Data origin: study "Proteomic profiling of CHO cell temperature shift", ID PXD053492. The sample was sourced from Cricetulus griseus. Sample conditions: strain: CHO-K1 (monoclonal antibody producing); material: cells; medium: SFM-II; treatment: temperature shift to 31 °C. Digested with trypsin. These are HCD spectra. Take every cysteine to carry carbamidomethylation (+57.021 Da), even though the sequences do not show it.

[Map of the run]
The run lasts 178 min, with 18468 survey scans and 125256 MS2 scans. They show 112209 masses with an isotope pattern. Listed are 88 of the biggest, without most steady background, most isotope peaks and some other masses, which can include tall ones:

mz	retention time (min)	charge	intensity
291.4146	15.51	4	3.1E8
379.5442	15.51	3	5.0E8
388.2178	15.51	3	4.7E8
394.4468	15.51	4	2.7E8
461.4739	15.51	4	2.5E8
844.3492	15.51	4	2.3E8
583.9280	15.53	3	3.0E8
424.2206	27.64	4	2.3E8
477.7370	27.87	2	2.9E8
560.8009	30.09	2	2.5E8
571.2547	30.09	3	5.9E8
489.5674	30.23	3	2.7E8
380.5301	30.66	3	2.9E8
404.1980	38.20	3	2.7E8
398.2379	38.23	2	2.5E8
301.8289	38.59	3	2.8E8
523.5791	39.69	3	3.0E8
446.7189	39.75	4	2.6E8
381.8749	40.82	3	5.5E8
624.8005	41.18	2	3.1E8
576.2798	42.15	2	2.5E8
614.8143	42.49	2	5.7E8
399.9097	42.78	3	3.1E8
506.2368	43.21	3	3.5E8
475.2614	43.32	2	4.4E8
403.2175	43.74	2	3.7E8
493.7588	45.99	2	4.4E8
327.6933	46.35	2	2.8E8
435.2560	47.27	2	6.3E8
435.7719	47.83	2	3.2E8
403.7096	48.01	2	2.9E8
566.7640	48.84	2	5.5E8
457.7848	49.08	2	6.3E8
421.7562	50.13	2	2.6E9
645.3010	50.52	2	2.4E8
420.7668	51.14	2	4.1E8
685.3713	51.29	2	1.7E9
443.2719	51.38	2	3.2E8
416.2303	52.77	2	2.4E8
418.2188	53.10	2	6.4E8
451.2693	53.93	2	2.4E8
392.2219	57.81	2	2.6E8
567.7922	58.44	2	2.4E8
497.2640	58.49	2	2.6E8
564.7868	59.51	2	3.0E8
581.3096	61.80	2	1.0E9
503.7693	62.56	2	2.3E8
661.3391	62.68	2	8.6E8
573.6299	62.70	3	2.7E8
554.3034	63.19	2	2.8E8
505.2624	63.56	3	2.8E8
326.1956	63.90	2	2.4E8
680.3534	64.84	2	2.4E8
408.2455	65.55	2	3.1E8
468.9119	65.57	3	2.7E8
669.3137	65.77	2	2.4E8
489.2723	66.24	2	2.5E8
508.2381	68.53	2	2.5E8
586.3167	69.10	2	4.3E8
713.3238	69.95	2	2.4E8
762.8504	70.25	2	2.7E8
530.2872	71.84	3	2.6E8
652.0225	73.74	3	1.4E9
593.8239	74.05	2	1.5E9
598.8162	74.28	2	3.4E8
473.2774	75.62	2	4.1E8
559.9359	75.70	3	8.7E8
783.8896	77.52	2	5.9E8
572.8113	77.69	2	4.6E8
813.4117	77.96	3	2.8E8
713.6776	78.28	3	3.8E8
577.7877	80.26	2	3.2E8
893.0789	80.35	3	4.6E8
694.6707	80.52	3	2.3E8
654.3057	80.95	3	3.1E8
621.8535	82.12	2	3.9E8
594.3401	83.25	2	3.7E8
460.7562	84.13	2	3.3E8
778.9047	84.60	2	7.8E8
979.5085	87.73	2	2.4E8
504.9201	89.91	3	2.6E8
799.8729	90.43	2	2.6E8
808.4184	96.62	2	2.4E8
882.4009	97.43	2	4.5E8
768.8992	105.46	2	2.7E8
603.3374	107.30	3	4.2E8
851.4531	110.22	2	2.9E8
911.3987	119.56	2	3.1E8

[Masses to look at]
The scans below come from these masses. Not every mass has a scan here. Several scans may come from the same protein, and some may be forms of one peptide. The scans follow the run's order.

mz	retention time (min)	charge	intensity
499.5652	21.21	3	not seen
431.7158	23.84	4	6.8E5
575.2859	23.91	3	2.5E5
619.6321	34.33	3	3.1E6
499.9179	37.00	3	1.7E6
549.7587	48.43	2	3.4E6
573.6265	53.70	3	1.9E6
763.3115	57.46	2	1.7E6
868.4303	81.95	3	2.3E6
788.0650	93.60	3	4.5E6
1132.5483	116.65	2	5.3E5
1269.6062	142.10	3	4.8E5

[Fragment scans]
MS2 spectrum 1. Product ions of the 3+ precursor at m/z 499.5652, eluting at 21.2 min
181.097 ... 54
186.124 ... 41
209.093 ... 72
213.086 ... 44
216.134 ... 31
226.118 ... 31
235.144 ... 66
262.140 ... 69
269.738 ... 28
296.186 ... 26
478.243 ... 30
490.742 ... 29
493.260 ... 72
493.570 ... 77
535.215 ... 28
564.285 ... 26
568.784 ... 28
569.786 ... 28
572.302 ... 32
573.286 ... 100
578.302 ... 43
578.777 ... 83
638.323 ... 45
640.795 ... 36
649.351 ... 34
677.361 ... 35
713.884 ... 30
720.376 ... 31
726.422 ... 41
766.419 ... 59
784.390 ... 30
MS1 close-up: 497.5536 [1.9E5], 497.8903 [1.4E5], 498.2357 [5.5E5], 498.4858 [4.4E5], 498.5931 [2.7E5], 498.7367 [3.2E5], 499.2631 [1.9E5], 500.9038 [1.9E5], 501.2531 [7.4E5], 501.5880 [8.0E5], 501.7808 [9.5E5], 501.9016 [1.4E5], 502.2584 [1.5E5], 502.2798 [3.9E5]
Fragment ions: 209.09 [b(2)-NH3] | 226.12 [b(2)] | 262.14 [y(2)] | 493.57 [precursor-H2O 3+] | 535.22 [b(5)-H2O] | 573.29 [y(5)] | 578.78 [y(10) 2+]
Matches:
- QPDPDENKPVDDK - 90%

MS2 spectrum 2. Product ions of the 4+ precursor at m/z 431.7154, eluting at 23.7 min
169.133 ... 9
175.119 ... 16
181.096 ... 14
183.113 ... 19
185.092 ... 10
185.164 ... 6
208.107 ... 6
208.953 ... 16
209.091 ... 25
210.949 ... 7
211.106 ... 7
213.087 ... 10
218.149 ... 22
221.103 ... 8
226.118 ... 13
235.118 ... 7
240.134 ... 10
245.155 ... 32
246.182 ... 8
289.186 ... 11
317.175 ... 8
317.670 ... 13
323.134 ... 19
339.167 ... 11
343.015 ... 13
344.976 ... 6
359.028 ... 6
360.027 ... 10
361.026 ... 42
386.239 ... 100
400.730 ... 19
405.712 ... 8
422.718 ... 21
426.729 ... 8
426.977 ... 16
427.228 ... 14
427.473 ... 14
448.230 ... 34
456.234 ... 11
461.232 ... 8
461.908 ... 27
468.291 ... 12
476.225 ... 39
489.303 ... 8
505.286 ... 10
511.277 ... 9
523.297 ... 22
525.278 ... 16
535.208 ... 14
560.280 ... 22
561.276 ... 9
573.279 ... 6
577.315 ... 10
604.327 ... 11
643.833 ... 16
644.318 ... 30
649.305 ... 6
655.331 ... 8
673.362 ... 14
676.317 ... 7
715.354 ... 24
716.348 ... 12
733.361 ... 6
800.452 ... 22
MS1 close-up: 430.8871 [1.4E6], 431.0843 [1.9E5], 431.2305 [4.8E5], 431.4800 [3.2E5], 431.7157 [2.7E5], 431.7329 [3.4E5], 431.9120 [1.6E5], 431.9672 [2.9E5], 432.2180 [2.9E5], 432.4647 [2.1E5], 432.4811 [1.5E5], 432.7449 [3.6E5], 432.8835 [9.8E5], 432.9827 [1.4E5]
Against scan 1, the neutral mass is about 227.16 Da heavier. Shared peaks include scan 1's b(2). Shifted by that mass: that scan's y(2) to 489.30 (y(4) here), y(5) to 800.45 (y(7) here).
Fragment ions: 208.11 [b(2)-H2O] | 209.09 [b(2)-NH3] | 226.12 [b(2)] | 245.16 [y(4) 2+] | 246.18 [y(2)] | 323.13 [b(3)-H2O] | 400.73 [y(7) 2+] | 461.91 [y(12) 3+] | 489.30 [y(4)] | 535.21 [b(5)-H2O] | 577.32 [y(10)-H2O 2+] | 604.33 [y(5)] | 643.83 [y(11) 2+] | 800.45 [y(7)]
Matches:
- QPDPDENKPVDDKVK - 99%

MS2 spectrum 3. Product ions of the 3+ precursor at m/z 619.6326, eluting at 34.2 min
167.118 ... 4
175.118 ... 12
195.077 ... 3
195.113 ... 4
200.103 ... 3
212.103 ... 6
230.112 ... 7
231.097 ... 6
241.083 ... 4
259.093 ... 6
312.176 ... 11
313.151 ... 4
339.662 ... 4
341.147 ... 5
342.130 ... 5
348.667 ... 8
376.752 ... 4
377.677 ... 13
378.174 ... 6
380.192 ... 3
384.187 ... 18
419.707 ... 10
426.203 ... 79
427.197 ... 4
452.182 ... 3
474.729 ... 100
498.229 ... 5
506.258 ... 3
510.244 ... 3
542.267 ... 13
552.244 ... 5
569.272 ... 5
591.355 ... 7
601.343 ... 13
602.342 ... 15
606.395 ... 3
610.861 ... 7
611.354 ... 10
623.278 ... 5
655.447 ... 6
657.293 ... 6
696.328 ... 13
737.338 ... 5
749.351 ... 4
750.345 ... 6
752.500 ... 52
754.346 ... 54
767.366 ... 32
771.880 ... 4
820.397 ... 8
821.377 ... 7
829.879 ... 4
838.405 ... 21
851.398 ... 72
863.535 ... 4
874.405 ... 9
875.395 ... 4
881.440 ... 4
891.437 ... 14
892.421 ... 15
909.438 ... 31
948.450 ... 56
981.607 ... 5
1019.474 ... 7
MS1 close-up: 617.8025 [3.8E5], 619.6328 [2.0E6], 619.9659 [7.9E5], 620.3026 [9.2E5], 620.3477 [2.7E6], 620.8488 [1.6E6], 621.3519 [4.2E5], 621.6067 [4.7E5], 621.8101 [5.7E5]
Fragment ions: 167.12 [int. PP-CO] | 175.12 [y(1)] | 195.11 [int. PP] | 212.10 [int. PN] | 231.10 [int. TE] | 312.18 [y(2)] | 313.15 [int. PNT] | 377.68 [y(6) 2+] | 380.19 [int. PAPN] | 384.19 [int. APNT] | 426.20 [y(7) 2+] | 474.73 [y(8) 2+] | 498.23 [int. PNTNA] | 510.24 [y(9) 2+] | 542.27 [y(4)] | 657.29 [y(5)] | 696.33 [b(7)] | 737.34 [y(14)-NH3 2+] | 749.35 [b(8)-H2O] | 750.35 [b(8)-NH3] | 754.35 [y(6)] | 767.37 [b(8)] | 820.40 [b(9)-H2O] | 821.38 [b(9)-NH3] | 838.41 [b(9)] | 851.40 [y(7)] | 881.44 [a(10)] | 891.44 [b(10)-H2O] | 892.42 [b(10)-NH3] | 909.44 [b(10)] | 948.45 [y(8)]
Matches:
- TPAPNTNAAAPPPDTEHR - 98%

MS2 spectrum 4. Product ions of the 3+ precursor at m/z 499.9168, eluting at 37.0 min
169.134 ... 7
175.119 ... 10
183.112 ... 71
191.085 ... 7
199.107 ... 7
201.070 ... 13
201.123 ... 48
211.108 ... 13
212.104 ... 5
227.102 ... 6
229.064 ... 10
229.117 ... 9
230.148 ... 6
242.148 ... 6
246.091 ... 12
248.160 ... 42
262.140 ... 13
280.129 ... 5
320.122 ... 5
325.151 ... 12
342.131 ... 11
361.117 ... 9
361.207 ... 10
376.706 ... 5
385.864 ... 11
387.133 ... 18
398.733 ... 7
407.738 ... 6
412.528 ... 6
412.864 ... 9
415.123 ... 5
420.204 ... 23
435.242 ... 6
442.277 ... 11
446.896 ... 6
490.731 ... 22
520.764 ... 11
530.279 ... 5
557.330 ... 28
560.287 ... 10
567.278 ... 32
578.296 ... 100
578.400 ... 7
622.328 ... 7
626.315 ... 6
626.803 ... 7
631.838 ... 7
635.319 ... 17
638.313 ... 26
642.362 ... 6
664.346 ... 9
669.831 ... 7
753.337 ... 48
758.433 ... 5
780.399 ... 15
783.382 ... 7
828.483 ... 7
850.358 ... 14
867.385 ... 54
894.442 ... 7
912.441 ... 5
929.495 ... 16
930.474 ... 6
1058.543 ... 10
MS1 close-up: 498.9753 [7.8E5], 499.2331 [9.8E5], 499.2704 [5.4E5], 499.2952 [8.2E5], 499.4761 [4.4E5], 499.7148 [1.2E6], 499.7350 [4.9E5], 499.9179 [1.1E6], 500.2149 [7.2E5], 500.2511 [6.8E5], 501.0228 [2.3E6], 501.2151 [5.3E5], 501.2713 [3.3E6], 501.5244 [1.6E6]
Fragment ions: 201.12 [a(2)] | 211.11 [b(2)-H2O] | 229.12 [b(2)] | 262.14 [y(2)] | 325.15 [b(3)-H2O] | 342.13 [int. PED] | 361.21 [y(3)] | 398.73 [y(7)-H2O 2+] | 407.74 [y(7) 2+] | 520.76 [y(9)-H2O 2+] | 557.33 [y(5)] | 578.30 [y(10) 2+] | 626.32 [y(11)-H2O 2+] | 626.80 [y(11)-NH3 2+] | 635.32 [y(11) 2+] | 929.50 [y(8)] | 1058.54 [y(9)]
Matches:
- EVNPEDEKPVVDK - 99%

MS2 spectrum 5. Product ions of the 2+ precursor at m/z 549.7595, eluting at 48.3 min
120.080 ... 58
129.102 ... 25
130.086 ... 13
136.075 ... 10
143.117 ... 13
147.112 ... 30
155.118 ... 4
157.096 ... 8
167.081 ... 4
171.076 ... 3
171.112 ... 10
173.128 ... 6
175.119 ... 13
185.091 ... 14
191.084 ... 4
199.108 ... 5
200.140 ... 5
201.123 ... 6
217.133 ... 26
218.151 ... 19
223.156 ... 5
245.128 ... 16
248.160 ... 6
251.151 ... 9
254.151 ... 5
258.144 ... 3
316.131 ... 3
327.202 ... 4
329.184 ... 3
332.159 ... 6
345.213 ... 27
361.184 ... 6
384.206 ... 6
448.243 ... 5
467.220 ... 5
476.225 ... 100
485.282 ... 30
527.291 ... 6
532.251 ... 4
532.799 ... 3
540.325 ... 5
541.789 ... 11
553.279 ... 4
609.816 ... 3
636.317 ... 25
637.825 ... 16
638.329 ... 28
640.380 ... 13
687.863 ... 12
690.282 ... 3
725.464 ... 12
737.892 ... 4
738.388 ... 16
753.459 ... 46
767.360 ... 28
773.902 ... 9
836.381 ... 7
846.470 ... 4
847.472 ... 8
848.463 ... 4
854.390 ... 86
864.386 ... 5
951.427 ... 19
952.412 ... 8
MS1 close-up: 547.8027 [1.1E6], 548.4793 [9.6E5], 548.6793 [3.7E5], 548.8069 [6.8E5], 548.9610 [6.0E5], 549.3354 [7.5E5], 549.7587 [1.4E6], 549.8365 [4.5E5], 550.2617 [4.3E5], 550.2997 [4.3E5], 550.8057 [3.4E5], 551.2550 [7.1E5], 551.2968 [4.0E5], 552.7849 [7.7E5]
Fragment ions: 120.08 [imm. F] | 129.10 [y(1)-H2O] | 130.09 [y(1)-NH3] | 147.11 [y(1)] | 157.10 [int. PS-CO] | 167.08 [int. PS-H2O] | 185.09 [int. PS] | 200.14 [y(2)-H2O] | 201.12 [y(2)-NH3] | 217.13 [a(2)] | 218.15 [y(2)] | 245.13 [b(2)] | 316.13 [int. PSM] | 329.18 [y(3)-H2O] | 332.16 [b(3)] | 448.24 [y(4)] | 467.22 [y(9)-H2O 2+] | 476.23 [y(9) 2+] | 532.25 [y(5)-NH3] | 636.32 [y(6)] | 767.36 [y(7)] | 836.38 [y(8)-H2O] | 854.39 [y(8)] | 952.41 [b(9)]
Matches:
- FPSMSTTEAK - 99%

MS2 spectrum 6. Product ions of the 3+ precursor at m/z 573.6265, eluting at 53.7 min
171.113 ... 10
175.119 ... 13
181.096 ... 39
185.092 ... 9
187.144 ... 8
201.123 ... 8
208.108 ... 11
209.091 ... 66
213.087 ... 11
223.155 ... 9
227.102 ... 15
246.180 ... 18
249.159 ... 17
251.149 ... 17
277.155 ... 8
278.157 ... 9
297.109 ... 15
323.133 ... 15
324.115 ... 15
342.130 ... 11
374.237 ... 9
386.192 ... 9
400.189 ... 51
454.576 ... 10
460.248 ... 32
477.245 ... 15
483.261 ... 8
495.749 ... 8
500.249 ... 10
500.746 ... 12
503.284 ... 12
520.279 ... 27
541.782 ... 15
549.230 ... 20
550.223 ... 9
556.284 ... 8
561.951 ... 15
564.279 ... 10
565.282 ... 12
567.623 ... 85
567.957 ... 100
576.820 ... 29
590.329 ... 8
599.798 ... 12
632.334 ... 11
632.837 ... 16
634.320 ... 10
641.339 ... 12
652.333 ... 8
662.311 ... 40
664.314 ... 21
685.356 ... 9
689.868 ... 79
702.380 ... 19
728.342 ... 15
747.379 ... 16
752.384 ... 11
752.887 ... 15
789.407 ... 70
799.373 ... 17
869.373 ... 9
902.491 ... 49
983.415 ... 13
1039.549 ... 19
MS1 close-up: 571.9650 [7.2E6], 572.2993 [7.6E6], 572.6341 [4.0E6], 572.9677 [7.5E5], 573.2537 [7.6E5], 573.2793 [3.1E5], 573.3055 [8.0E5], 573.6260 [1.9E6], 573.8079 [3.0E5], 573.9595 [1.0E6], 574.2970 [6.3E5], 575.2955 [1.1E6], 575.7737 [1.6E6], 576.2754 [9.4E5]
Fragment ions: 185.09 [int. PD-CO] | 201.12 [int. LS] | 208.11 [b(2)-H2O] | 209.09 [b(2)-NH3] | 213.09 [int. PD] | 223.16 [int. IH-CO] | 227.10 [int. PE] | 246.18 [y(2)] | 251.15 [int. IH] | 323.13 [b(3)-H2O] | 324.12 [b(3)-NH3] | 342.13 [int. DPE] | 374.24 [y(3)] | 400.19 [b(7)-H2O 2+] | 460.25 [y(12) 3+] | 477.25 [int. PEIH] | 500.25 [b(9)-H2O 2+] | 500.75 [b(9)-H2O 2+ isotope] | 503.28 [y(4)] | 520.28 [y(9) 2+] | 549.23 [b(5)-H2O] | 564.28 [b(10)-H2O 2+] | 567.62 [precursor-H2O 3+] | 567.96 [precursor-NH3 3+] | 576.82 [y(10) 2+] | 590.33 [int. PEIHL] | 599.80 [b(11)-H2O 2+] | 632.33 [y(11)-H2O 2+] | 632.84 [y(11)-H2O 2+ isotope] | 641.34 [y(11) 2+] | 662.31 [b(6)-H2O] | 664.31 [b(12)-H2O 2+] | 689.87 [y(12) 2+] | 702.38 [y(6)] | 728.34 [b(13)-H2O 2+] | 747.38 [y(13) 2+] | 789.41 [y(7)] | 799.37 [b(7)-H2O] | 902.49 [y(8)] | 1039.55 [y(9)]
Matches:
- QPDPEIHLSQAEQVK - 99%

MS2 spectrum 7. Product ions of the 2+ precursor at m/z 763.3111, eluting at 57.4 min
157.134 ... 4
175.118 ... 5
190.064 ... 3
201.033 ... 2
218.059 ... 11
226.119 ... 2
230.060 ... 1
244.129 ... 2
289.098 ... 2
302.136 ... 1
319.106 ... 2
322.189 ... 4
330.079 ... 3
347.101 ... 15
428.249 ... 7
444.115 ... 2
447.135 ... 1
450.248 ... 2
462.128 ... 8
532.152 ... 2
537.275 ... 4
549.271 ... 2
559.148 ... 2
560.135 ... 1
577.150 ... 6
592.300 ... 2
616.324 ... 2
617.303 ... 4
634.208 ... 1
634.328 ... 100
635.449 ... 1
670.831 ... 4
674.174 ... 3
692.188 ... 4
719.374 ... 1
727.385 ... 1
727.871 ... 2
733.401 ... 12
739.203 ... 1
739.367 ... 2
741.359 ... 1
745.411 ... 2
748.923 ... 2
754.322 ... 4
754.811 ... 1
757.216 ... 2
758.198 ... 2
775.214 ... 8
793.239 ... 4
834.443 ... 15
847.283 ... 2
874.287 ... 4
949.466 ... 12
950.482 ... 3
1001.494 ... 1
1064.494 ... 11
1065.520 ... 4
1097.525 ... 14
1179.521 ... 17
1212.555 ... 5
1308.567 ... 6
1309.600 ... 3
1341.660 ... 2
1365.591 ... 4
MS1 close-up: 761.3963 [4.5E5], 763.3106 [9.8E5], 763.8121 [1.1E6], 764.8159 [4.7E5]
Fragment ions: 175.12 [y(1)] | 190.06 [a(2)] | 218.06 [b(2)] | 319.11 [a(3)] | 322.19 [y(2)] | 347.10 [b(3)] | 444.12 [b(4)-H2O] | 447.14 [int. DDDT] | 450.25 [y(3)] | 462.13 [b(4)] | 537.28 [y(4)] | 559.15 [b(5)-H2O] | 577.15 [b(5)] | 616.32 [y(5)-H2O] | 617.30 [y(5)-NH3] | 634.33 [y(5)] | 674.17 [b(6)-H2O] | 692.19 [b(6)] | 733.40 [y(6)] | 754.81 [precursor-NH3 2+] | 775.21 [b(7)-H2O] | 793.24 [b(7)] | 834.44 [y(7)] | 874.29 [b(8)-H2O] | 949.47 [y(8)] | 1064.49 [y(9)] | 1179.52 [y(10)] | 1308.57 [y(11)] | 1365.59 [y(12)]
Matches:
- CGEDDDTVPSQFR - 99%

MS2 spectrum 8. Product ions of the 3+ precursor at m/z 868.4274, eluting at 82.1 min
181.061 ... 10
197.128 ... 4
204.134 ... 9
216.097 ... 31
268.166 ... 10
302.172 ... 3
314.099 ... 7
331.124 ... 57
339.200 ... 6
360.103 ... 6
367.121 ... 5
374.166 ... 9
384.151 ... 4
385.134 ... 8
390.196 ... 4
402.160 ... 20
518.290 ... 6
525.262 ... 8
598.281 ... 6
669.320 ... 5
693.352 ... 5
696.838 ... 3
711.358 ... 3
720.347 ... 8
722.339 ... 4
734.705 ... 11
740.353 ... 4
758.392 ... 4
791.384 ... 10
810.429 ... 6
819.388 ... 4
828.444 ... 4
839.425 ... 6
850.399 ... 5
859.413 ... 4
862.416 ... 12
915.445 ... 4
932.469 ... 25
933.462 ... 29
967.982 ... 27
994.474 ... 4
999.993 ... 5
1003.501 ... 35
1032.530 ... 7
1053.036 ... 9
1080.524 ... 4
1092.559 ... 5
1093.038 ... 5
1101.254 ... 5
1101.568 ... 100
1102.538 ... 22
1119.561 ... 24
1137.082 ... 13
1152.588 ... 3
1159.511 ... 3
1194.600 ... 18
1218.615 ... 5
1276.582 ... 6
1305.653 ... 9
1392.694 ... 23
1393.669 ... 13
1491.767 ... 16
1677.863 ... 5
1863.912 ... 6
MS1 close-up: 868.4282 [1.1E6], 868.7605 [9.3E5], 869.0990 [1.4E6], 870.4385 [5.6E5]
Fragment ions: 197.13 [int. PV] | 204.13 [y(2)] | 216.10 [b(2)] | 268.17 [int. APV] | 314.10 [b(3)-NH3] | 331.12 [b(3)] | 339.20 [int. APVA] | 374.17 [a(4)] | 384.15 [b(4)-H2O] | 385.13 [b(4)-NH3] | 390.20 [y(4)] | 402.16 [b(4)] | 518.29 [y(5)] | 525.26 [int. PVAAGE] | 598.28 [b(6)] | 669.32 [b(7)] | 696.84 [y(15) 2+] | 720.35 [y(7)] | 722.34 [b(8)-H2O] | 740.35 [b(8)] | 758.39 [y(25) 3+] | 791.38 [y(8)] | 839.43 [y(18) 2+] | 862.42 [y(9)] | 915.45 [y(10)-H2O] | 932.47 [y(20) 2+] | 933.46 [y(10)] | 967.98 [y(21) 2+] | 1003.50 [y(22) 2+] | 1032.53 [y(11)] | 1053.04 [y(23) 2+] | 1092.56 [y(24)-H2O 2+] | 1093.04 [y(24)-NH3 2+] | 1101.57 [y(24) 2+] | 1102.54 [y(12)-NH3] | 1119.56 [y(12)] | 1137.08 [y(25) 2+] | 1194.60 [y(26) 2+] | 1218.62 [y(13)] | 1305.65 [y(14)] | 1392.69 [y(15)] | 1491.77 [y(16)] | 1677.86 [y(18)] | 1863.91 [y(20)]
Matches:
- SQDAPVAAGESVVSSVSVAAASDKADGK - 99%

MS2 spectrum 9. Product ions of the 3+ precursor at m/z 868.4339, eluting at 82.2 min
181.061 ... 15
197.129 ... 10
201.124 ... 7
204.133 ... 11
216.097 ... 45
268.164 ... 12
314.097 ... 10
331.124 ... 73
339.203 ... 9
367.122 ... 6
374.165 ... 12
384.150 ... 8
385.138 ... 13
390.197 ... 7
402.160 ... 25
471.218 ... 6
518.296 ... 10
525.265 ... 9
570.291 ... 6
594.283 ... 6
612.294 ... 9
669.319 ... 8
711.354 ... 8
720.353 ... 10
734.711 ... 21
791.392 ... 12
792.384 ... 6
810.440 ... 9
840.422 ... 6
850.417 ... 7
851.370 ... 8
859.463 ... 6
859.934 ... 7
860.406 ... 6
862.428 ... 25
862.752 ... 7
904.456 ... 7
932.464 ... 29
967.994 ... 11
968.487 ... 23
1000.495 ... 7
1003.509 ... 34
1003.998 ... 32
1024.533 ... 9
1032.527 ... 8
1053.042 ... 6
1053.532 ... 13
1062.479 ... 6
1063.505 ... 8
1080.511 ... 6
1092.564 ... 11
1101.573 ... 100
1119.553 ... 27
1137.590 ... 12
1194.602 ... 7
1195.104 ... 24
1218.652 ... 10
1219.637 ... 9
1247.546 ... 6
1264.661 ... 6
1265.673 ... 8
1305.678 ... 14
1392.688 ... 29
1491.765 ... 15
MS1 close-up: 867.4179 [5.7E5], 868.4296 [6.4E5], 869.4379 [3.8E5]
The same precursor as scan 8 and at about the same time. Recurring here: scan 8's y(15), y(16), y(20) 2+, y(21) 2+, y(22) 2+, y(23) 2+, y(24) 2+ and y(26) 2+.
Fragment ions: 197.13 [int. PV] | 204.13 [y(2)] | 216.10 [b(2)] | 268.16 [int. APV] | 314.10 [b(3)-NH3] | 331.12 [b(3)] | 339.20 [int. APVA] | 374.17 [a(4)] | 384.15 [b(4)-H2O] | 385.14 [b(4)-NH3] | 390.20 [y(4)] | 402.16 [b(4)] | 518.30 [y(5)] | 525.27 [int. PVAAGE] | 669.32 [b(7)] | 720.35 [y(7)] | 791.39 [y(8)] | 862.43 [y(9)] | 862.75 [precursor-NH3 3+] | 932.46 [y(20) 2+] | 967.99 [y(21) 2+] | 968.49 [y(21) 2+ isotope] | 1003.51 [y(22) 2+] | 1032.53 [y(11)] | 1053.04 [y(23) 2+] | 1092.56 [y(24)-H2O 2+] | 1101.57 [y(24) 2+] | 1119.55 [y(12)] | 1194.60 [y(26) 2+] | 1218.65 [y(13)] | 1305.68 [y(14)] | 1392.69 [y(15)] | 1491.77 [y(16)]
Matches:
- SQDAPVAAGESVVSSVSVAAASDKADGK - 90%

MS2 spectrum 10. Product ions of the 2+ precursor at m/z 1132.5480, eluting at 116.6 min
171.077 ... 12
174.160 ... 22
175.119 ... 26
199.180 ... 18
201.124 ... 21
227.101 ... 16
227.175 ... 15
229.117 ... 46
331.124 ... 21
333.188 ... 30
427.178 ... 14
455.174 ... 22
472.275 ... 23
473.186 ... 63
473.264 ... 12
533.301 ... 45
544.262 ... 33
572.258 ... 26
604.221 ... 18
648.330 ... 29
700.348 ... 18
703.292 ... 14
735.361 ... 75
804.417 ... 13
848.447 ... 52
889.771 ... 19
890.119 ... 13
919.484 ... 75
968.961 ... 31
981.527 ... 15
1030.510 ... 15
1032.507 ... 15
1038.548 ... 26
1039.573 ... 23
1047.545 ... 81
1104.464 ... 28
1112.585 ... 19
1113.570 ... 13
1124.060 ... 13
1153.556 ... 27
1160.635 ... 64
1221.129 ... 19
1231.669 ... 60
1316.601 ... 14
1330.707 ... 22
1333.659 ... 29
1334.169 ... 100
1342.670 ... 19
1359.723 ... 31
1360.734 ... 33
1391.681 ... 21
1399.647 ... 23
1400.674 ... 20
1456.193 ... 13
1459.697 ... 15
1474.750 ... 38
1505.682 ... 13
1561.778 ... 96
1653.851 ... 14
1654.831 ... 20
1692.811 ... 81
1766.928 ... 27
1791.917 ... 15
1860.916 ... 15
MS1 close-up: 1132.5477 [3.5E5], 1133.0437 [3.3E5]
Fragment ions: 175.12 [y(1)] | 201.12 [a(2)] | 229.12 [b(2)] | 331.12 [int. SDQ] | 333.19 [y(3)] | 455.17 [b(4)-H2O] | 473.19 [b(4)] | 533.30 [y(5)] | 544.26 [a(5)] | 572.26 [b(5)] | 648.33 [y(6)] | 703.29 [b(6)] | 735.36 [y(7)] | 848.45 [y(8)] | 919.48 [y(9)] | 1030.51 [y(10)-NH3] | 1047.55 [y(10)] | 1104.46 [b(10)] | 1160.64 [y(11)] | 1231.67 [y(12)] | 1359.72 [y(13)] | 1360.73 [y(13) isotope] | 1474.75 [y(14)] | 1561.78 [y(15)] | 1692.81 [y(16)] | 1791.92 [y(17)]
Matches:
- VEEDVMSDQALQALSDSLGTR - 90%

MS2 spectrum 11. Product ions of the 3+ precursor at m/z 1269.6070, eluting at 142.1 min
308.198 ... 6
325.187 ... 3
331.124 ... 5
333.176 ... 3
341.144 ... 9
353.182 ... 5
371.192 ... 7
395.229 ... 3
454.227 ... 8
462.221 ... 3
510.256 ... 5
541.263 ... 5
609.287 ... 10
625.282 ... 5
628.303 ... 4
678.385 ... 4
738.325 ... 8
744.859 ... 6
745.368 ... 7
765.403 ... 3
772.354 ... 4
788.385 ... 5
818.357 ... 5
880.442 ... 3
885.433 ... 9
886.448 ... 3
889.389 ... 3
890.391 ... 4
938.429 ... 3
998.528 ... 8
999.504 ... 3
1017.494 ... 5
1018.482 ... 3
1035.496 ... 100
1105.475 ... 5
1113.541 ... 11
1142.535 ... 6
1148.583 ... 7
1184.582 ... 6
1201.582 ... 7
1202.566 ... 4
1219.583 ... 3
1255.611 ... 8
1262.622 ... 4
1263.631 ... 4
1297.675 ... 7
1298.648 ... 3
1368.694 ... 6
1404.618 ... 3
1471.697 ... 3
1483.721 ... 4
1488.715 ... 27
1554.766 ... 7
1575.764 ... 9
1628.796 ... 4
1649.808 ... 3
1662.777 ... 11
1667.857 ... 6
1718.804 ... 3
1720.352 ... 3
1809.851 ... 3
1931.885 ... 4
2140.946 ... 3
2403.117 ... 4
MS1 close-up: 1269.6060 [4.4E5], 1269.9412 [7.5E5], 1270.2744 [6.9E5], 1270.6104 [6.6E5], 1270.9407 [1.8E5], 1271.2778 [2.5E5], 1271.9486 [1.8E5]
Fragment ions: 308.20 [int. LPP] | 325.19 [int. NIP] | 331.12 [int. SQD] | 333.18 [y(3)] | 341.14 [int. PEN] | 353.18 [b(3)-H2O] | 371.19 [b(3)] | 395.23 [int. PPLS] | 454.23 [int. PENI] | 462.22 [y(4)] | 510.26 [int. PPLSD] | 609.29 [y(5)] | 625.28 [int. PPLSDD] | 678.39 [b(6)] | 738.33 [y(6)] | 744.86 [y(13) 2+] | 745.37 [y(13) 2+ isotope] | 765.40 [b(7)] | 788.39 [y(14) 2+] | 880.44 [b(8)] | 938.43 [y(8)] | 1017.49 [y(9)-H2O] | 1018.48 [y(9)-NH3] | 1035.50 [y(9)] | 1142.54 [b(10)] | 1148.58 [y(10)] | 1255.61 [b(11)] | 1262.62 [y(11)] | 1263.63 [precursor-H2O 3+] | 1368.69 [b(12)] | 1471.70 [y(13)-NH3] | 1483.72 [b(13)] | 1488.72 [y(13)] | 1554.77 [b(14)] | 1575.76 [y(14)] | 1662.78 [y(15)] | 1667.86 [b(15)] | 1718.80 [y(31) 2+] | 1809.85 [y(16)]
Matches:
- EQLPPLSDDFLLDALSQDFSSPENIPSLEFEDAK - 99%

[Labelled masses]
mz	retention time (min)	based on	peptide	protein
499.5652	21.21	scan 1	QPDPDENKPVDDK	Cast
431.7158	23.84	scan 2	QPDPDENKPVDDKVK	Cast
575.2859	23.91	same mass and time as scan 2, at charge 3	QPDPDENKPVDDKVK	Cast
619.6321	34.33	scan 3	TPAPNTNAAAPPPDTEHR	Cast
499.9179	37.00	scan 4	EVNPEDEKPVVDK	Cast
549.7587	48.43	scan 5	FPSMSTTEAK	Cast
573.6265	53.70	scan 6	QPDPEIHLSQAEQVK	Cast
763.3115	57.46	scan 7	CGEDDDTVPSQFR	Cast
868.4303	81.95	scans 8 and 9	SQDAPVAAGESVVSSVSVAAASDKADGK	Cast
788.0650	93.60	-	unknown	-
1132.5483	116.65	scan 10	VEEDVMSDQALQALSDSLGTR	Cast
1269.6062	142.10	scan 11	EQLPPLSDDFLLDALSQDFSSPENIPSLEFEDAK	Cast

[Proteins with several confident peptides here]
- Scans 1, 2, 3, 4, 5, 6, 7, 8, 9, 10 and 11: 10 peptides of Calpastatin (Cast, A0A9J7FIS5). These scans cover residues 81-90, 184-211, 364-399, 411-423, 527-539, 583-616, 628-645 and 664-678 of its 791 residues.